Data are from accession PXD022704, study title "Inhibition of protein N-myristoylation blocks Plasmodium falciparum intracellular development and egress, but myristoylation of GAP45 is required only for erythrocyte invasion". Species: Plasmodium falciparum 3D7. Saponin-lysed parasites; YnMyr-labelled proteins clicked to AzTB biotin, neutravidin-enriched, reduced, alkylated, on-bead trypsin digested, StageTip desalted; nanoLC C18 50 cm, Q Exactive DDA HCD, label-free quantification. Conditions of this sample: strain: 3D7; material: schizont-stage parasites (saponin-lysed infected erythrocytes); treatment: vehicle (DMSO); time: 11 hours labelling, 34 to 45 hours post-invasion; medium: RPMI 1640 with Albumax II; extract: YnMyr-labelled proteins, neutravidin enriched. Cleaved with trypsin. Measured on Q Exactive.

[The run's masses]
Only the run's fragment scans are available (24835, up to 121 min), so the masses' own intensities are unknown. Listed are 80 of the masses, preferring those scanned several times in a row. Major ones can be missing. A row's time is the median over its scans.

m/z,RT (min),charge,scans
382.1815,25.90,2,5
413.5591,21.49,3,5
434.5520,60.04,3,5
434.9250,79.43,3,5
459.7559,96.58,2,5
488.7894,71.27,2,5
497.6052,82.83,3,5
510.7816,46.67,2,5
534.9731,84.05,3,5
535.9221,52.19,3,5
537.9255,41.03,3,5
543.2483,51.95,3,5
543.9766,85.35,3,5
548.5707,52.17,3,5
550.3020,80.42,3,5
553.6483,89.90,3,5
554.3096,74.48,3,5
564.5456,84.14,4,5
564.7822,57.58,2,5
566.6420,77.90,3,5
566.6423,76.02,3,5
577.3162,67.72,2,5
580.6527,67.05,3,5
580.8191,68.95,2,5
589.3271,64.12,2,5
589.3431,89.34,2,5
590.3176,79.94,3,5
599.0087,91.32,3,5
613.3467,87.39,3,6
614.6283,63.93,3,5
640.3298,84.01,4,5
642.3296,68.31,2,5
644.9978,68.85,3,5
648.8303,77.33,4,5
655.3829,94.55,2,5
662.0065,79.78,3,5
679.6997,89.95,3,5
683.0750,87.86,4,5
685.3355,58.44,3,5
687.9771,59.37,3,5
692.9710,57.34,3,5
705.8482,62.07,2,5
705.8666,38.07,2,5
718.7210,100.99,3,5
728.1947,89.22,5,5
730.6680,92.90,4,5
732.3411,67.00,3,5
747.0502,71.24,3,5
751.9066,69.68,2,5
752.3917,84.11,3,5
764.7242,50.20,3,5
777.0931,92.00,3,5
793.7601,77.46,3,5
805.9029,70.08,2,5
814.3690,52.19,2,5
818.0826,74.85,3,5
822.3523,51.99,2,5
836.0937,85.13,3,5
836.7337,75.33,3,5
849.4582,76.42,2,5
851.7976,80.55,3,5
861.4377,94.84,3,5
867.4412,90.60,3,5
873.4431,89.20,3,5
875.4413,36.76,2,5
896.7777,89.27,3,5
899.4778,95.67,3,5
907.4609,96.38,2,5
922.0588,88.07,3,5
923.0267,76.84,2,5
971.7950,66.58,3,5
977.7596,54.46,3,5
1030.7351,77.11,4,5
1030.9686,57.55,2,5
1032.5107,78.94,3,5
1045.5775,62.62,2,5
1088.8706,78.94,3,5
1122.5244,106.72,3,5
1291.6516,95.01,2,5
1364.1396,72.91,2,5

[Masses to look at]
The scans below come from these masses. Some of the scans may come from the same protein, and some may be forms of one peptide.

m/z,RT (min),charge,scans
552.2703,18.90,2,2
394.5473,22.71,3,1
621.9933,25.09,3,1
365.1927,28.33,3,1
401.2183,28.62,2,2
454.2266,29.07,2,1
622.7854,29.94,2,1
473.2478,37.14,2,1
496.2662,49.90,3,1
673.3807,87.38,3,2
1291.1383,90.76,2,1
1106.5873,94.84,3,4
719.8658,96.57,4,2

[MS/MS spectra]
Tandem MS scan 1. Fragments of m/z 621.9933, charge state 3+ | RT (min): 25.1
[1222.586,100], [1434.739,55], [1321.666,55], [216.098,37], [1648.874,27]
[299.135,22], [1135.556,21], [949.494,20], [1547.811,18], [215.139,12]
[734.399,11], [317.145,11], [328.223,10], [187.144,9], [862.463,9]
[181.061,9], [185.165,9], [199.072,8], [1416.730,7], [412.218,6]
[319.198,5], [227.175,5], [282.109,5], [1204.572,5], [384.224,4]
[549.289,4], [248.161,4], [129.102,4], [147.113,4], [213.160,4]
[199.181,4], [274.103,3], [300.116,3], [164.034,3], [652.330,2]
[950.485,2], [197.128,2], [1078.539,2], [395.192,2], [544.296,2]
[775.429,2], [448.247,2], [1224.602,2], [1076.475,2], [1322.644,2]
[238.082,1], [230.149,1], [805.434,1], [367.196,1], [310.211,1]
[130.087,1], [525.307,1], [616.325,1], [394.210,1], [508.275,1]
Peptide matches:
1. SQTIIVSGESGAGKTEATK | 99%
Annotation: 1222.586 = y13, 1434.739 = y15, 1321.666 = y14, 216.098 = b2, 1648.874 = y17, 299.135 = b3-H2O, 1135.556 = y12, 949.494 = y10, 1547.811 = y16, 215.139 = internal TI, 734.399 = y7, 317.145 = b3, 328.223 = internal TII, 187.144 = internal TI-CO, 862.463 = y9, 185.165 = internal IV-CO, 199.072 = b2-NH3, 1416.730 = b15, 412.218 = b4-H2O, 319.198 = y3, 227.175 = internal II, 1204.572 = y13-H2O, 549.289 = y5, 248.161 = y2, 129.102 = y1-H2O, 147.113 = y1, 213.160 = internal IV, 199.181 = internal II-CO, 274.103 = internal SGE, 300.116 = b3-NH3, 652.330 = y14-H2O(2+), 197.128 = internal TI-H2O, 1078.539 = y11, 448.247 = y4, 230.149 = y2-H2O, 805.434 = y8, 310.211 = internal TII-H2O, 130.087 = y1-NH3, 525.307 = b5-H2O, 616.325 = p-NH3(3+)

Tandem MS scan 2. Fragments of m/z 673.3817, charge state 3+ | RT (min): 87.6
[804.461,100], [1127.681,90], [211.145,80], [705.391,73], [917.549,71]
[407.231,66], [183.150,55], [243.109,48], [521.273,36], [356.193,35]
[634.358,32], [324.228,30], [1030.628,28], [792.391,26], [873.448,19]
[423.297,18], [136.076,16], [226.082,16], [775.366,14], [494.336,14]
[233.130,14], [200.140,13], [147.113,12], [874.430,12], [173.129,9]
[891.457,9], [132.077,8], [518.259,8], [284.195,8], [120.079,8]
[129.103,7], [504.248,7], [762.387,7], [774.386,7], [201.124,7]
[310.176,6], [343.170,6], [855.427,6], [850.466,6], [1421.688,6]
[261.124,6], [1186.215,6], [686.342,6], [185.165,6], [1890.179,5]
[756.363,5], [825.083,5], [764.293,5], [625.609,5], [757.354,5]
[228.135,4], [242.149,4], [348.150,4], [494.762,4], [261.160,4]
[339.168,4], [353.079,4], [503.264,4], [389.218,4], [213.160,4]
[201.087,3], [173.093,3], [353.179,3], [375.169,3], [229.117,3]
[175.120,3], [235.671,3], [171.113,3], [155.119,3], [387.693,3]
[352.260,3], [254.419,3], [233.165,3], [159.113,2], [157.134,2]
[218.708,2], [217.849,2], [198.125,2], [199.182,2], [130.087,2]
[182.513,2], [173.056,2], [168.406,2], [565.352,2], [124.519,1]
Peptide matches:
1. NQIYTTAVPLIVAINPYK | 99%
Annotation: 804.461 = y7, 1127.681 = y10, 211.145 = internal PL, 705.391 = y6, 917.549 = y8, 407.231 = y3, 183.150 = internal PL-CO, 243.109 = b2, 521.273 = y4, 356.193 = b3, 634.358 = y5, 324.228 = internal PLI, 1030.628 = y9, 792.391 = b7, 873.448 = b8-H2O, 423.297 = internal VPLI, 136.076 = Y immonium, 226.082 = b2-NH3, 775.366 = b7-NH3, 494.336 = internal PLIVA, 233.130 = internal PY-CO, 200.140 = internal IN-CO, 147.113 = y1, 874.430 = b8-NH3, 891.457 = b8, 284.195 = internal IVA, 129.103 = y1-H2O, 504.248 = y4-NH3, 774.386 = b7-H2O, 310.176 = y2, 261.124 = internal PY, 185.165 = internal IV-CO, 228.135 = internal IN, 242.149 = internal QI, 339.168 = b3-NH3, 503.264 = y4-H2O, 389.218 = y3-H2O, 213.160 = internal IV, 173.093 = internal TA, 375.169 = internal NPY, 171.113 = internal AV, 130.087 = y1-NH3

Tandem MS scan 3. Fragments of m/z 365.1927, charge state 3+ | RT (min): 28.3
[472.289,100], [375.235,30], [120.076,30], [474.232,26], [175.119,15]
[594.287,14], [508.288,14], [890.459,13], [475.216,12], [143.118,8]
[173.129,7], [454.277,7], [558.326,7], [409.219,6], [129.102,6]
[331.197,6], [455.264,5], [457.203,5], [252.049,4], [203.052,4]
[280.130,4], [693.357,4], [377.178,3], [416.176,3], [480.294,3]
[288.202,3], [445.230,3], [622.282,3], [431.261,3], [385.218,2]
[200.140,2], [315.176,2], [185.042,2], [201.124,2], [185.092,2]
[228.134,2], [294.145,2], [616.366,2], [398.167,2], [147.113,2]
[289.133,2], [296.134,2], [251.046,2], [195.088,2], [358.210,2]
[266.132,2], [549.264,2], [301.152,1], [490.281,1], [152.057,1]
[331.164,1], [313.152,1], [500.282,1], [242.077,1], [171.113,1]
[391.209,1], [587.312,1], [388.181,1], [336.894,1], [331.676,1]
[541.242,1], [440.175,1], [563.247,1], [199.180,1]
Peptide matches:
1. SKDSGFPSIR | 99%
Annotation: 472.289 = y4, 375.235 = y3, 175.119 = y1, 594.287 = a6, 475.216 = b5, 173.129 = internal SI-CO, 454.277 = y4-H2O, 455.264 = y4-NH3, 457.203 = b5-H2O, 288.202 = y2, 622.282 = b6, 201.124 = internal SI, 185.092 = internal PS, 228.134 = y4-NH3(2+), 358.210 = y3-NH3, 331.164 = b3, 313.152 = b3-H2O, 388.181 = internal KDSG
Probably mixed in: HGTLVLPSDR, charge 3, m/z 365.54; its peaks: 195.088 = b2, 296.134 = b3, 377.178 = y3, 409.219 = b4, 474.232 = y4, 508.288 = b5, 587.312 = y5

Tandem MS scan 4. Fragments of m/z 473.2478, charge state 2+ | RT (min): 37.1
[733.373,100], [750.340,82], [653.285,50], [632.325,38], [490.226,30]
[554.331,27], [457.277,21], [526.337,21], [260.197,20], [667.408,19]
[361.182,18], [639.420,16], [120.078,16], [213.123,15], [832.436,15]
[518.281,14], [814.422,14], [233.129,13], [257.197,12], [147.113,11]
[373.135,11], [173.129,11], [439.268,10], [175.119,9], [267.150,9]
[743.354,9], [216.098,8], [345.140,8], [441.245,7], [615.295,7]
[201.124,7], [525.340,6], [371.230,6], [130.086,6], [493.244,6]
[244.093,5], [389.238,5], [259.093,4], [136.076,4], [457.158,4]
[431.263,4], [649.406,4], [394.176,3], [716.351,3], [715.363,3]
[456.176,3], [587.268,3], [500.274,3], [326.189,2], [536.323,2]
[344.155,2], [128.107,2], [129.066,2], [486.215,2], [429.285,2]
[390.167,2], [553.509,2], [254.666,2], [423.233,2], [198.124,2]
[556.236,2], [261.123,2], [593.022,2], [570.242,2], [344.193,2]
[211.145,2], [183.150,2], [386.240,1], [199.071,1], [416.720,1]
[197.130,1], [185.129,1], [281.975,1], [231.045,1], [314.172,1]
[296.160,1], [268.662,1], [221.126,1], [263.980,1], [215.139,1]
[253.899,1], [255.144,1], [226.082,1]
Peptide matches:
1. (+42.01)-AVTNEEIK | 99%
Annotation: 733.373 = y6, 632.325 = y5, 260.197 = y2, 213.123 = b2, 832.436 = y7, 518.281 = y4, 814.422 = y7-H2O, 147.113 = y1, 373.135 = internal NEE, 345.140 = internal TNE, 615.295 = y5-NH3, 371.230 = y3-H2O, 130.086 = y1-NH3, 389.238 = y3, 716.351 = y6-NH3, 715.363 = y6-H2O, 500.274 = y4-H2O, 416.720 = y7(2+), 185.129 = a2, 314.172 = b3, 296.160 = b3-H2O
Probably mixed in: AGSKIPLPYEGER, charge 3, m/z 472.92; its peaks: 129.066 = b2, 175.119 = y1, 216.098 = b3, 344.193 = b4, 361.182 = y3, 457.277 = b5, 490.226 = y4, 554.331 = b6, 653.285 = y5, 750.340 = y6

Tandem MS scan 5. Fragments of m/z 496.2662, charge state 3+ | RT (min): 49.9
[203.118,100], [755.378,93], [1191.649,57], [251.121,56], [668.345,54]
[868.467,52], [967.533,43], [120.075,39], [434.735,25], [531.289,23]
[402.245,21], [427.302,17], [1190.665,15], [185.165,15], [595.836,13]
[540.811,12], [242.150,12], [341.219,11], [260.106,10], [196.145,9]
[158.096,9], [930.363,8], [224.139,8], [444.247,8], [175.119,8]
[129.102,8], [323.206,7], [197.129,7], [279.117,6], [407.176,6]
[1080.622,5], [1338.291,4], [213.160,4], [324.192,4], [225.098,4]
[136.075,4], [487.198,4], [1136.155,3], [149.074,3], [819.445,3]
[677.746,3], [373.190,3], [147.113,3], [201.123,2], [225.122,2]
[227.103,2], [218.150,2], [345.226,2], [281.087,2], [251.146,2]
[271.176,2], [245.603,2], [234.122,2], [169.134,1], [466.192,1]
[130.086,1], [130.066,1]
Peptide matches:
1. FMQLVISHEGGIR | 99%
Annotation: 755.378 = y7, 1191.649 = y11-NH3, 251.121 = a2, 668.345 = y6, 868.467 = y8, 967.533 = y9, 434.735 = y8(2+), 531.289 = y5, 402.245 = y4, 1190.665 = y11-H2O, 185.165 = internal LV-CO, 595.836 = y11-H2O(2+), 540.811 = y10(2+), 242.150 = internal QL, 341.219 = internal QLV, 260.106 = internal MQ, 175.119 = y1, 279.117 = b2, 407.176 = b3, 1080.622 = y10, 213.160 = internal LV, 225.098 = internal SH, 819.445 = b7, 373.190 = internal MQL, 201.123 = internal IS, 345.226 = y3, 271.176 = y2-NH3

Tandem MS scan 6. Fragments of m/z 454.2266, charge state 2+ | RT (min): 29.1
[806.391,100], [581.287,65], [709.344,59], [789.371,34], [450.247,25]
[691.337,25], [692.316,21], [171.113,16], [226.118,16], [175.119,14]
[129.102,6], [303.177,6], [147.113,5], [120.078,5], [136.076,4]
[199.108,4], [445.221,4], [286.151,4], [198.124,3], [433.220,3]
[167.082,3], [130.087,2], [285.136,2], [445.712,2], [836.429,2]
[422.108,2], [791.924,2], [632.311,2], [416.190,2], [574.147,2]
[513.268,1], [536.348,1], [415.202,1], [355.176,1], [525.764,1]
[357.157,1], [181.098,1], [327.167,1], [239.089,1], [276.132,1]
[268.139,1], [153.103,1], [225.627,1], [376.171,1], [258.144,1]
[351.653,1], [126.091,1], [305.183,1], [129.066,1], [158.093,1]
Peptide matches:
1. TPQMFQR | 99%
Annotation: 806.391 = y6, 581.287 = y4, 709.344 = y5, 789.371 = y6-NH3, 450.247 = y3, 692.316 = y5-NH3, 171.113 = a2, 226.118 = internal PQ, 175.119 = y1, 303.177 = y2, 199.108 = b2, 445.221 = p-H2O(2+), 286.151 = y2-NH3, 198.124 = internal PQ-CO, 433.220 = y3-NH3, 445.712 = p-NH3(2+), 355.176 = y5(2+), 357.157 = internal PQM, 181.098 = b2-H2O, 327.167 = b3, 276.132 = internal FQ, 158.093 = y1-NH3

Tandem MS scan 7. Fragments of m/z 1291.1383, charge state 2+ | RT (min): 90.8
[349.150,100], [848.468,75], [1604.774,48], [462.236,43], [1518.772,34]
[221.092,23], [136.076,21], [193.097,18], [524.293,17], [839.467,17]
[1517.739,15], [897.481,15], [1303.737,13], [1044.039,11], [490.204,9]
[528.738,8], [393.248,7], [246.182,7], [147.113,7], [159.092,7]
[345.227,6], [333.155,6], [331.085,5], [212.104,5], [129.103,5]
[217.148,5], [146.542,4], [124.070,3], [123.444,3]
Peptide matches:
1. GYQIWTDISPTIENDPNIMFVK | 90%
Annotation: 349.150 = b3, 848.468 = y7, 1604.774 = y14, 462.236 = b4, 221.092 = b2, 136.076 = Y immonium, 193.097 = a2, 524.293 = y4, 1517.739 = y13, 393.248 = y3, 246.182 = y2, 147.113 = y1, 159.092 = W immonium, 212.104 = internal PN, 129.103 = y1-H2O

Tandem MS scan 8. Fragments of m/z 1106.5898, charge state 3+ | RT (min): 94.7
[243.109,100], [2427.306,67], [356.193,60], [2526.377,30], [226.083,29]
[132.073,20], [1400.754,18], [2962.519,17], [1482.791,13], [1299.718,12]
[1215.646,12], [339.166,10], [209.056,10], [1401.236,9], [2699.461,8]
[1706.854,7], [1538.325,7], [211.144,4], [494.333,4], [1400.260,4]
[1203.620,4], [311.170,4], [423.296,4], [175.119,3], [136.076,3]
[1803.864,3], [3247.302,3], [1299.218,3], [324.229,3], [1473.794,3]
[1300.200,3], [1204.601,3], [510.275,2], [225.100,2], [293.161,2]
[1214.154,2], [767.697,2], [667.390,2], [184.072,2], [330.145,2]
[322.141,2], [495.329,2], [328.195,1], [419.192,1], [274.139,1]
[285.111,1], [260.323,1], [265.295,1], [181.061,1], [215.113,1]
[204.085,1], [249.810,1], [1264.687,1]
Compared with scan 2, this peptide measures about 1299.62 Da heavier. Shared peaks include that scan's b2 and b3. Moved by the same mass: scan 2's y3 to 1706.854 (y14 here), y10 to 2427.306 (y21 here).
Peptide matches:
1. NQIYTTAVPLIVAINPYKDLGNTTNEWIR | 90%
Annotation: 243.109 = b2, 2427.306 = y21, 356.193 = b3, 2526.377 = y22, 226.083 = b2-NH3, 339.166 = b3-NH3, 1706.854 = y14, 1538.325 = y27(2+), 211.144 = internal PL, 494.333 = internal PLIVA, 1400.260 = y25(2+), 1203.620 = y10, 423.296 = internal VPLI, 175.119 = y1, 136.076 = Y immonium, 1803.864 = y15-NH3, 1299.218 = y23(2+), 324.229 = internal PLI, 225.100 = b2-H2O, 293.161 = y4-H2O(2+), 1214.154 = y21(2+), 328.195 = a3, 274.139 = internal TTA, 215.113 = a2

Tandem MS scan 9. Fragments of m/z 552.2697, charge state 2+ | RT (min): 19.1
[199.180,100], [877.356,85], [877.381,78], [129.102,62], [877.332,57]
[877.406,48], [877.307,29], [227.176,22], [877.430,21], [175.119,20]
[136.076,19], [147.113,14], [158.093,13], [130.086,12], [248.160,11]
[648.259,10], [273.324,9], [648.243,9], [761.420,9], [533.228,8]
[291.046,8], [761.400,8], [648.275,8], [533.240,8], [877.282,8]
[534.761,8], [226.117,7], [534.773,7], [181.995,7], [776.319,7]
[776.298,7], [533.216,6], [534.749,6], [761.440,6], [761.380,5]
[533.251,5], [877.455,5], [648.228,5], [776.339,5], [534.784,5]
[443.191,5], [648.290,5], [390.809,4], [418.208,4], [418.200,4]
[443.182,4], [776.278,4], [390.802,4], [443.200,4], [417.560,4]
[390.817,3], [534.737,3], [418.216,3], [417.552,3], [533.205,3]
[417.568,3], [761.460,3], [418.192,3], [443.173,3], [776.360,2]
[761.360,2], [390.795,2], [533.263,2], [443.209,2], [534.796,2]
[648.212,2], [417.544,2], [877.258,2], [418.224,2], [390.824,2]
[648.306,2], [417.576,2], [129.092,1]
Peptide matches:
1. IITQDDNER | 99%
Annotation: 199.180 = a2, 877.356 = y7, 227.176 = b2, 175.119 = y1, 158.093 = y1-NH3, 648.259 = y5, 533.228 = y4, 776.319 = y6, 418.208 = y3

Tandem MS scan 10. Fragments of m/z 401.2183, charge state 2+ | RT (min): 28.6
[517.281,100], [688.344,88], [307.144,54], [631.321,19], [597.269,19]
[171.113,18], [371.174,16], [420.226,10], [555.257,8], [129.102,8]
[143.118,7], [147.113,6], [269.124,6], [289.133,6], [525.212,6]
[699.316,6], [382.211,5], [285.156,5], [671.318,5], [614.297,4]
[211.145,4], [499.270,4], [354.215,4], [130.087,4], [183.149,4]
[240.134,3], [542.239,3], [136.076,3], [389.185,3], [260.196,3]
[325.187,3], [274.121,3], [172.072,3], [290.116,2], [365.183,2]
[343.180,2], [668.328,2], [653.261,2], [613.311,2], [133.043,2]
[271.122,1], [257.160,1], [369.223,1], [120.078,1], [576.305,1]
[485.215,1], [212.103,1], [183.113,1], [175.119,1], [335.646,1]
Peptide matches:
1. IGNPLC(+57.02)K | 99%
Annotation: 517.281 = y4, 688.344 = y6, 307.144 = y2, 631.321 = y5, 171.113 = b2, 371.174 = internal PLC(+57.02), 420.226 = y3, 129.102 = y1-H2O, 143.118 = a2, 147.113 = y1, 269.124 = internal GNP, 289.133 = y2-H2O, 382.211 = b4, 285.156 = b3, 671.318 = y6-NH3, 614.297 = y5-NH3, 211.145 = internal PL, 499.270 = y4-H2O, 354.215 = a4, 130.087 = y1-NH3, 183.149 = internal PL-CO, 325.187 = internal NPL, 274.121 = internal LC(+57.02), 172.072 = internal GN, 290.116 = y2-NH3, 365.183 = b4-NH3, 133.043 = C(cam) immonium, 257.160 = a3, 485.215 = internal NPLC(+57.02), 212.103 = internal NP

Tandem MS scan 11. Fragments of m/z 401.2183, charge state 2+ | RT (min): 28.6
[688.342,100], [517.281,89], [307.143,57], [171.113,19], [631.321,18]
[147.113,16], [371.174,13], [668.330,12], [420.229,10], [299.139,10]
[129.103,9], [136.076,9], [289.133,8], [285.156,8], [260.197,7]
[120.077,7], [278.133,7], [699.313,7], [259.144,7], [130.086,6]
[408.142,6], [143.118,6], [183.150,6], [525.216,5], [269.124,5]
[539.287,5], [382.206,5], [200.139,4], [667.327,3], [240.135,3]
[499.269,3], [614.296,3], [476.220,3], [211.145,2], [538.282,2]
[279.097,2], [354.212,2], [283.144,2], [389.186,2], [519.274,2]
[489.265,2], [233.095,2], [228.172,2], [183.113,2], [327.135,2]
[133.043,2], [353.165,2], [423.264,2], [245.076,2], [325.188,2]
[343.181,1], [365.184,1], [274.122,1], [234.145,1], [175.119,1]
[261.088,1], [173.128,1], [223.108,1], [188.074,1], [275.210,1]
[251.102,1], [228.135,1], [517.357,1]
Same precursor as scan 10 and at about the same time. Recurring here: scan 10's b3, b4, y1, y2, y3, y4, y5 and y6.
Peptide matches:
1. IGNPLC(+57.02)K | 99%
Annotation: 688.342 = y6, 517.281 = y4, 307.143 = y2, 171.113 = b2, 631.321 = y5, 147.113 = y1, 371.174 = internal PLC(+57.02), 420.229 = y3, 129.103 = y1-H2O, 289.133 = y2-H2O, 285.156 = b3, 259.144 = y4(2+), 130.086 = y1-NH3, 143.118 = a2, 183.150 = internal PL-CO, 269.124 = internal GNP, 382.206 = b4, 499.269 = y4-H2O, 614.296 = y5-NH3, 211.145 = internal PL, 354.212 = a4, 133.043 = C(cam) immonium, 325.188 = internal NPL, 365.184 = b4-NH3, 274.122 = internal LC(+57.02)

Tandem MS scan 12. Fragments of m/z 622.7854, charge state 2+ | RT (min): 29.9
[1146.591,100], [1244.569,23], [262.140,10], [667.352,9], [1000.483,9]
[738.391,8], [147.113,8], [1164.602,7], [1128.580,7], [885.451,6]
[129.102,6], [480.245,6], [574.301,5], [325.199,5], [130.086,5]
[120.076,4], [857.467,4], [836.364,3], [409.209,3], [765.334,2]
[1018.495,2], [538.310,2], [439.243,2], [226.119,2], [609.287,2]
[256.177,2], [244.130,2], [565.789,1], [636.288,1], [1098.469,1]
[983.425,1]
Peptide matches:
1. RVS(+79.97)NVEAFDK | 99%
Annotation: 1244.569 = p, 262.140 = y2, 667.352 = b6-H3PO4, 1000.483 = b9-H3PO4, 738.391 = b7-H3PO4, 147.113 = y1, 885.451 = b8-H3PO4, 129.102 = y1-H2O, 480.245 = y4, 325.199 = b3-H3PO4, 130.086 = y1-NH3, 836.364 = b7, 409.209 = y3, 765.334 = b6, 538.310 = b5-H3PO4, 439.243 = b4-H3PO4, 609.287 = y5, 256.177 = b2, 244.130 = y2-H2O, 636.288 = b5, 1098.469 = b9, 983.425 = b8

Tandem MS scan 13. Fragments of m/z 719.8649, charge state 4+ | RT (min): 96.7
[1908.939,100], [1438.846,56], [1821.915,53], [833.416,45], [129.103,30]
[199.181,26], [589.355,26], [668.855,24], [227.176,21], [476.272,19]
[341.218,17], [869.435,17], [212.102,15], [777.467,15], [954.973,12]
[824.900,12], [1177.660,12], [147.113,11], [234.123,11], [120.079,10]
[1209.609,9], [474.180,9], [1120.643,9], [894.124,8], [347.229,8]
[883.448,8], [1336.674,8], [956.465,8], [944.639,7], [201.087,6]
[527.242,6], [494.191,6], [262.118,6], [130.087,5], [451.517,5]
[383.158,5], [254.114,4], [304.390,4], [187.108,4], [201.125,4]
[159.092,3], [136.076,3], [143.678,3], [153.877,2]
Peptide matches:
1. LLNPNSTEVSGVDDVKDFEEVIESLK | 90%
Annotation: 1908.939 = y17, 1821.915 = y16, 833.416 = y14(2+), 129.103 = y1-H2O, 199.181 = a2, 589.355 = y5, 668.855 = y11(2+), 227.176 = b2, 476.272 = y4, 341.218 = b3, 869.435 = b8, 212.102 = internal NP, 954.973 = y17(2+), 824.900 = y14-NH3(2+), 147.113 = y1, 120.079 = F immonium, 347.229 = y3, 130.087 = y1-NH3, 187.108 = internal VS, 201.125 = internal SL

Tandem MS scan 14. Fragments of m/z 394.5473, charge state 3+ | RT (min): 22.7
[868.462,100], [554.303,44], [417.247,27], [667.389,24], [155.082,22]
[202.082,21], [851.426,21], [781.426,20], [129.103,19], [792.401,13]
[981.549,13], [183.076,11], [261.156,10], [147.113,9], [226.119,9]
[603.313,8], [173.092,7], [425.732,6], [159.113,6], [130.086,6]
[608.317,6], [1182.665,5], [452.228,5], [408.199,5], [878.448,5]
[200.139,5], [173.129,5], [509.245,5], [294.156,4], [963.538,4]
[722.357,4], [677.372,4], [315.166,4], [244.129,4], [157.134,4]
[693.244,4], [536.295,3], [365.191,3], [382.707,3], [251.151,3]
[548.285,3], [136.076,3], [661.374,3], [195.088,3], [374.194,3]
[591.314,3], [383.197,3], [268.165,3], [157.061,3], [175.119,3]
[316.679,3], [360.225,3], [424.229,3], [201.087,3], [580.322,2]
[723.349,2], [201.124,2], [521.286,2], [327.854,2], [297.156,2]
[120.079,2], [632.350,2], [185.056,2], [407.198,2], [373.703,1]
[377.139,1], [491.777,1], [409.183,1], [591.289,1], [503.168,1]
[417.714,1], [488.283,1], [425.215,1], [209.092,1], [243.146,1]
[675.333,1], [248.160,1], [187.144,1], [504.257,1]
Peptide matches:
1. EALSNLHGVNK | 99%
Annotation: 868.462 = y8, 554.303 = y5, 417.247 = y4, 667.389 = y6, 202.082 = internal SN, 781.426 = y7, 129.103 = y1-H2O, 981.549 = y9, 183.076 = b2-H2O, 261.156 = y2, 147.113 = y1, 173.092 = a2, 425.732 = y8-H2O(2+), 130.086 = y1-NH3, 452.228 = internal SNLH, 408.199 = internal HGVN, 173.129 = internal LS-CO, 294.156 = internal HGV, 963.538 = y9-H2O, 315.166 = internal LSN, 244.129 = y2-NH3, 365.191 = internal NLH, 382.707 = y7-NH3(2+), 251.151 = internal LH, 195.088 = internal HG, 374.194 = b7-H2O(2+), 591.314 = p(2+), 383.197 = b7(2+), 360.225 = y3, 201.087 = b2, 201.124 = internal LS, 327.854 = y9(3+), 297.156 = internal LSN-H2O, 243.146 = y2-H2O

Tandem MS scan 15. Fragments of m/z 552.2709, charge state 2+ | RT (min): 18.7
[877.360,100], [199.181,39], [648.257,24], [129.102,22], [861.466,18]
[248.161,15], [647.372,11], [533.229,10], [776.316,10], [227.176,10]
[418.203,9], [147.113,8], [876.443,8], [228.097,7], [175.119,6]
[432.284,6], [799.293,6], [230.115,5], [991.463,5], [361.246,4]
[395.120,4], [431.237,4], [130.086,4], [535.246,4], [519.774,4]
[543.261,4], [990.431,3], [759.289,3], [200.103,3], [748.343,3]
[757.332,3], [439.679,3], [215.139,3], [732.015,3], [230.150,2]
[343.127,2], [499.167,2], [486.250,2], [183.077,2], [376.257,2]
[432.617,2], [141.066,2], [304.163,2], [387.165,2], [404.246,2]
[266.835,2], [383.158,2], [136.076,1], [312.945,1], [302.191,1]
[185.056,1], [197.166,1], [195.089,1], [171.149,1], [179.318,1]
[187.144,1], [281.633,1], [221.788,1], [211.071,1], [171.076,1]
The same precursor as scan 9 and at about the same time. Recurring here: scan 9's b2, y1, y3, y4, y5, y6 and y7.
Peptide matches:
1. IITQDDNER | 99%
Annotation: 877.360 = y7, 199.181 = a2, 648.257 = y5, 533.229 = y4, 776.316 = y6, 227.176 = b2, 418.203 = y3, 175.119 = y1, 230.115 = internal TQ, 543.261 = p-H2O(2+), 990.431 = y8, 759.289 = y6-NH3, 215.139 = internal IT, 304.163 = y2, 187.144 = internal IT-CO

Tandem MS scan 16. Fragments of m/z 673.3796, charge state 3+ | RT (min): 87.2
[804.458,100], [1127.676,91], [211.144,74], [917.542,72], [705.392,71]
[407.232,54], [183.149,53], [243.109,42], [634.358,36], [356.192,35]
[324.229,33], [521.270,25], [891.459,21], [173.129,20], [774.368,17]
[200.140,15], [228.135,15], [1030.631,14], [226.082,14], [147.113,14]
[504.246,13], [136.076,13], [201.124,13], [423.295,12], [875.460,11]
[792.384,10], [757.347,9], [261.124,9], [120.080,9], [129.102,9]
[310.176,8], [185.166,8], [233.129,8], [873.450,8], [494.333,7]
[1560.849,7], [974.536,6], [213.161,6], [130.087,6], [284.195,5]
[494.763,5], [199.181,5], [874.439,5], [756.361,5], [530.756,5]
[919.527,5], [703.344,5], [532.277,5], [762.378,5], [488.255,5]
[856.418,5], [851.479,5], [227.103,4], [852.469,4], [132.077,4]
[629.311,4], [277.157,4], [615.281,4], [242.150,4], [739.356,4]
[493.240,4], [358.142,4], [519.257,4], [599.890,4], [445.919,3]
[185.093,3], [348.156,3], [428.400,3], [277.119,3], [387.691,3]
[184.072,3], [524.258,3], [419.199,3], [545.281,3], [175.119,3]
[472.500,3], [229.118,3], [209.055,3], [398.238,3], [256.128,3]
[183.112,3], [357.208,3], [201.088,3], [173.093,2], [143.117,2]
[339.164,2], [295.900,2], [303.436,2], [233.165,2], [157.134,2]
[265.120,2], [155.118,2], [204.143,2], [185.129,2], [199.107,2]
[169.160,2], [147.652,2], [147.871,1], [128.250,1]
Same precursor as scan 2 and at about the same time. The peaks in common include scan 2's y3, y4, y5, y6, y7, y8, y9 and y10.
Peptide matches:
1. NQIYTTAVPLIVAINPYK | 99%
Annotation: 804.458 = y7, 1127.676 = y10, 211.144 = internal PL, 917.542 = y8, 705.392 = y6, 407.232 = y3, 183.149 = internal PL-CO, 243.109 = b2, 634.358 = y5, 356.192 = b3, 324.229 = internal PLI, 521.270 = y4, 891.459 = b8, 774.368 = b7-H2O, 200.140 = internal IN-CO, 228.135 = internal IN, 1030.631 = y9, 226.082 = b2-NH3, 147.113 = y1, 504.246 = y4-NH3, 136.076 = Y immonium, 423.295 = internal VPLI, 792.384 = b7, 261.124 = internal PY, 129.102 = y1-H2O, 310.176 = y2, 185.166 = internal IV-CO, 233.129 = internal PY-CO, 873.450 = b8-H2O, 494.333 = internal PLIVA, 213.161 = internal IV, 130.087 = y1-NH3, 284.195 = internal IVA, 874.439 = b8-NH3, 703.344 = b6-H2O, 277.157 = internal IY, 242.150 = internal QI, 519.257 = b4, 398.238 = internal VAIN, 173.093 = internal TA, 339.164 = b3-NH3, 157.134 = internal AI-CO, 265.120 = internal YT, 185.129 = internal AI

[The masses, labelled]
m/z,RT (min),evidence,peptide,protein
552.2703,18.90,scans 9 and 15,IITQDDNER,MyoA
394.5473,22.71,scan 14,EALSNLHGVNK,MyoA
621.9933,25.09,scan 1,SQTIIVSGESGAGKTEATK,MyoA
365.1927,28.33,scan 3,SKDSGFPSIR,"Inner membrane complex protein 1g, putative (Q8I3K7)"
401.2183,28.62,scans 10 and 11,IGNPLC(+57.02)K,"Inner membrane complex protein 1g, putative (Q8I3K7)"
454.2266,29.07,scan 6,TPQMFQR,"Inner membrane complex protein 1g, putative (Q8I3K7)"
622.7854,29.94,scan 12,RVS(+79.97)NVEAFDK,MyoA
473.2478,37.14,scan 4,(+42.01)-AVTNEEIK,MyoA
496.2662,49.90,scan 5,FMQLVISHEGGIR,MyoA
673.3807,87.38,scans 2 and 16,NQIYTTAVPLIVAINPYK,MyoA
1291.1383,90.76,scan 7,GYQIWTDISPTIENDPNIMFVK,MyoA
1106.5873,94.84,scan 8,NQIYTTAVPLIVAINPYKDLGNTTNEWIR,MyoA
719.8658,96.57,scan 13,LLNPNSTEVSGVDDVKDFEEVIESLK,MyoA

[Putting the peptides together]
- Scans 1, 2, 4, 5, 7, 8, 9, 12, 13, 14, 15 and 16: 10 peptides of Myosin-A (MyoA, Q8IDR3). These scans cover residues 2-9, 17-26, 33-54, 124-152, 173-202, 251-263, 277-285 and 315-340 of its 818 residues.
- Scans 3, 6, 10 and 11: 3 peptides of Inner membrane complex protein 1g, putative (PF3D7_0525800, Q8I3K7). These scans cover residues 251-257, 274-283 and 287-293 of its 300 residues.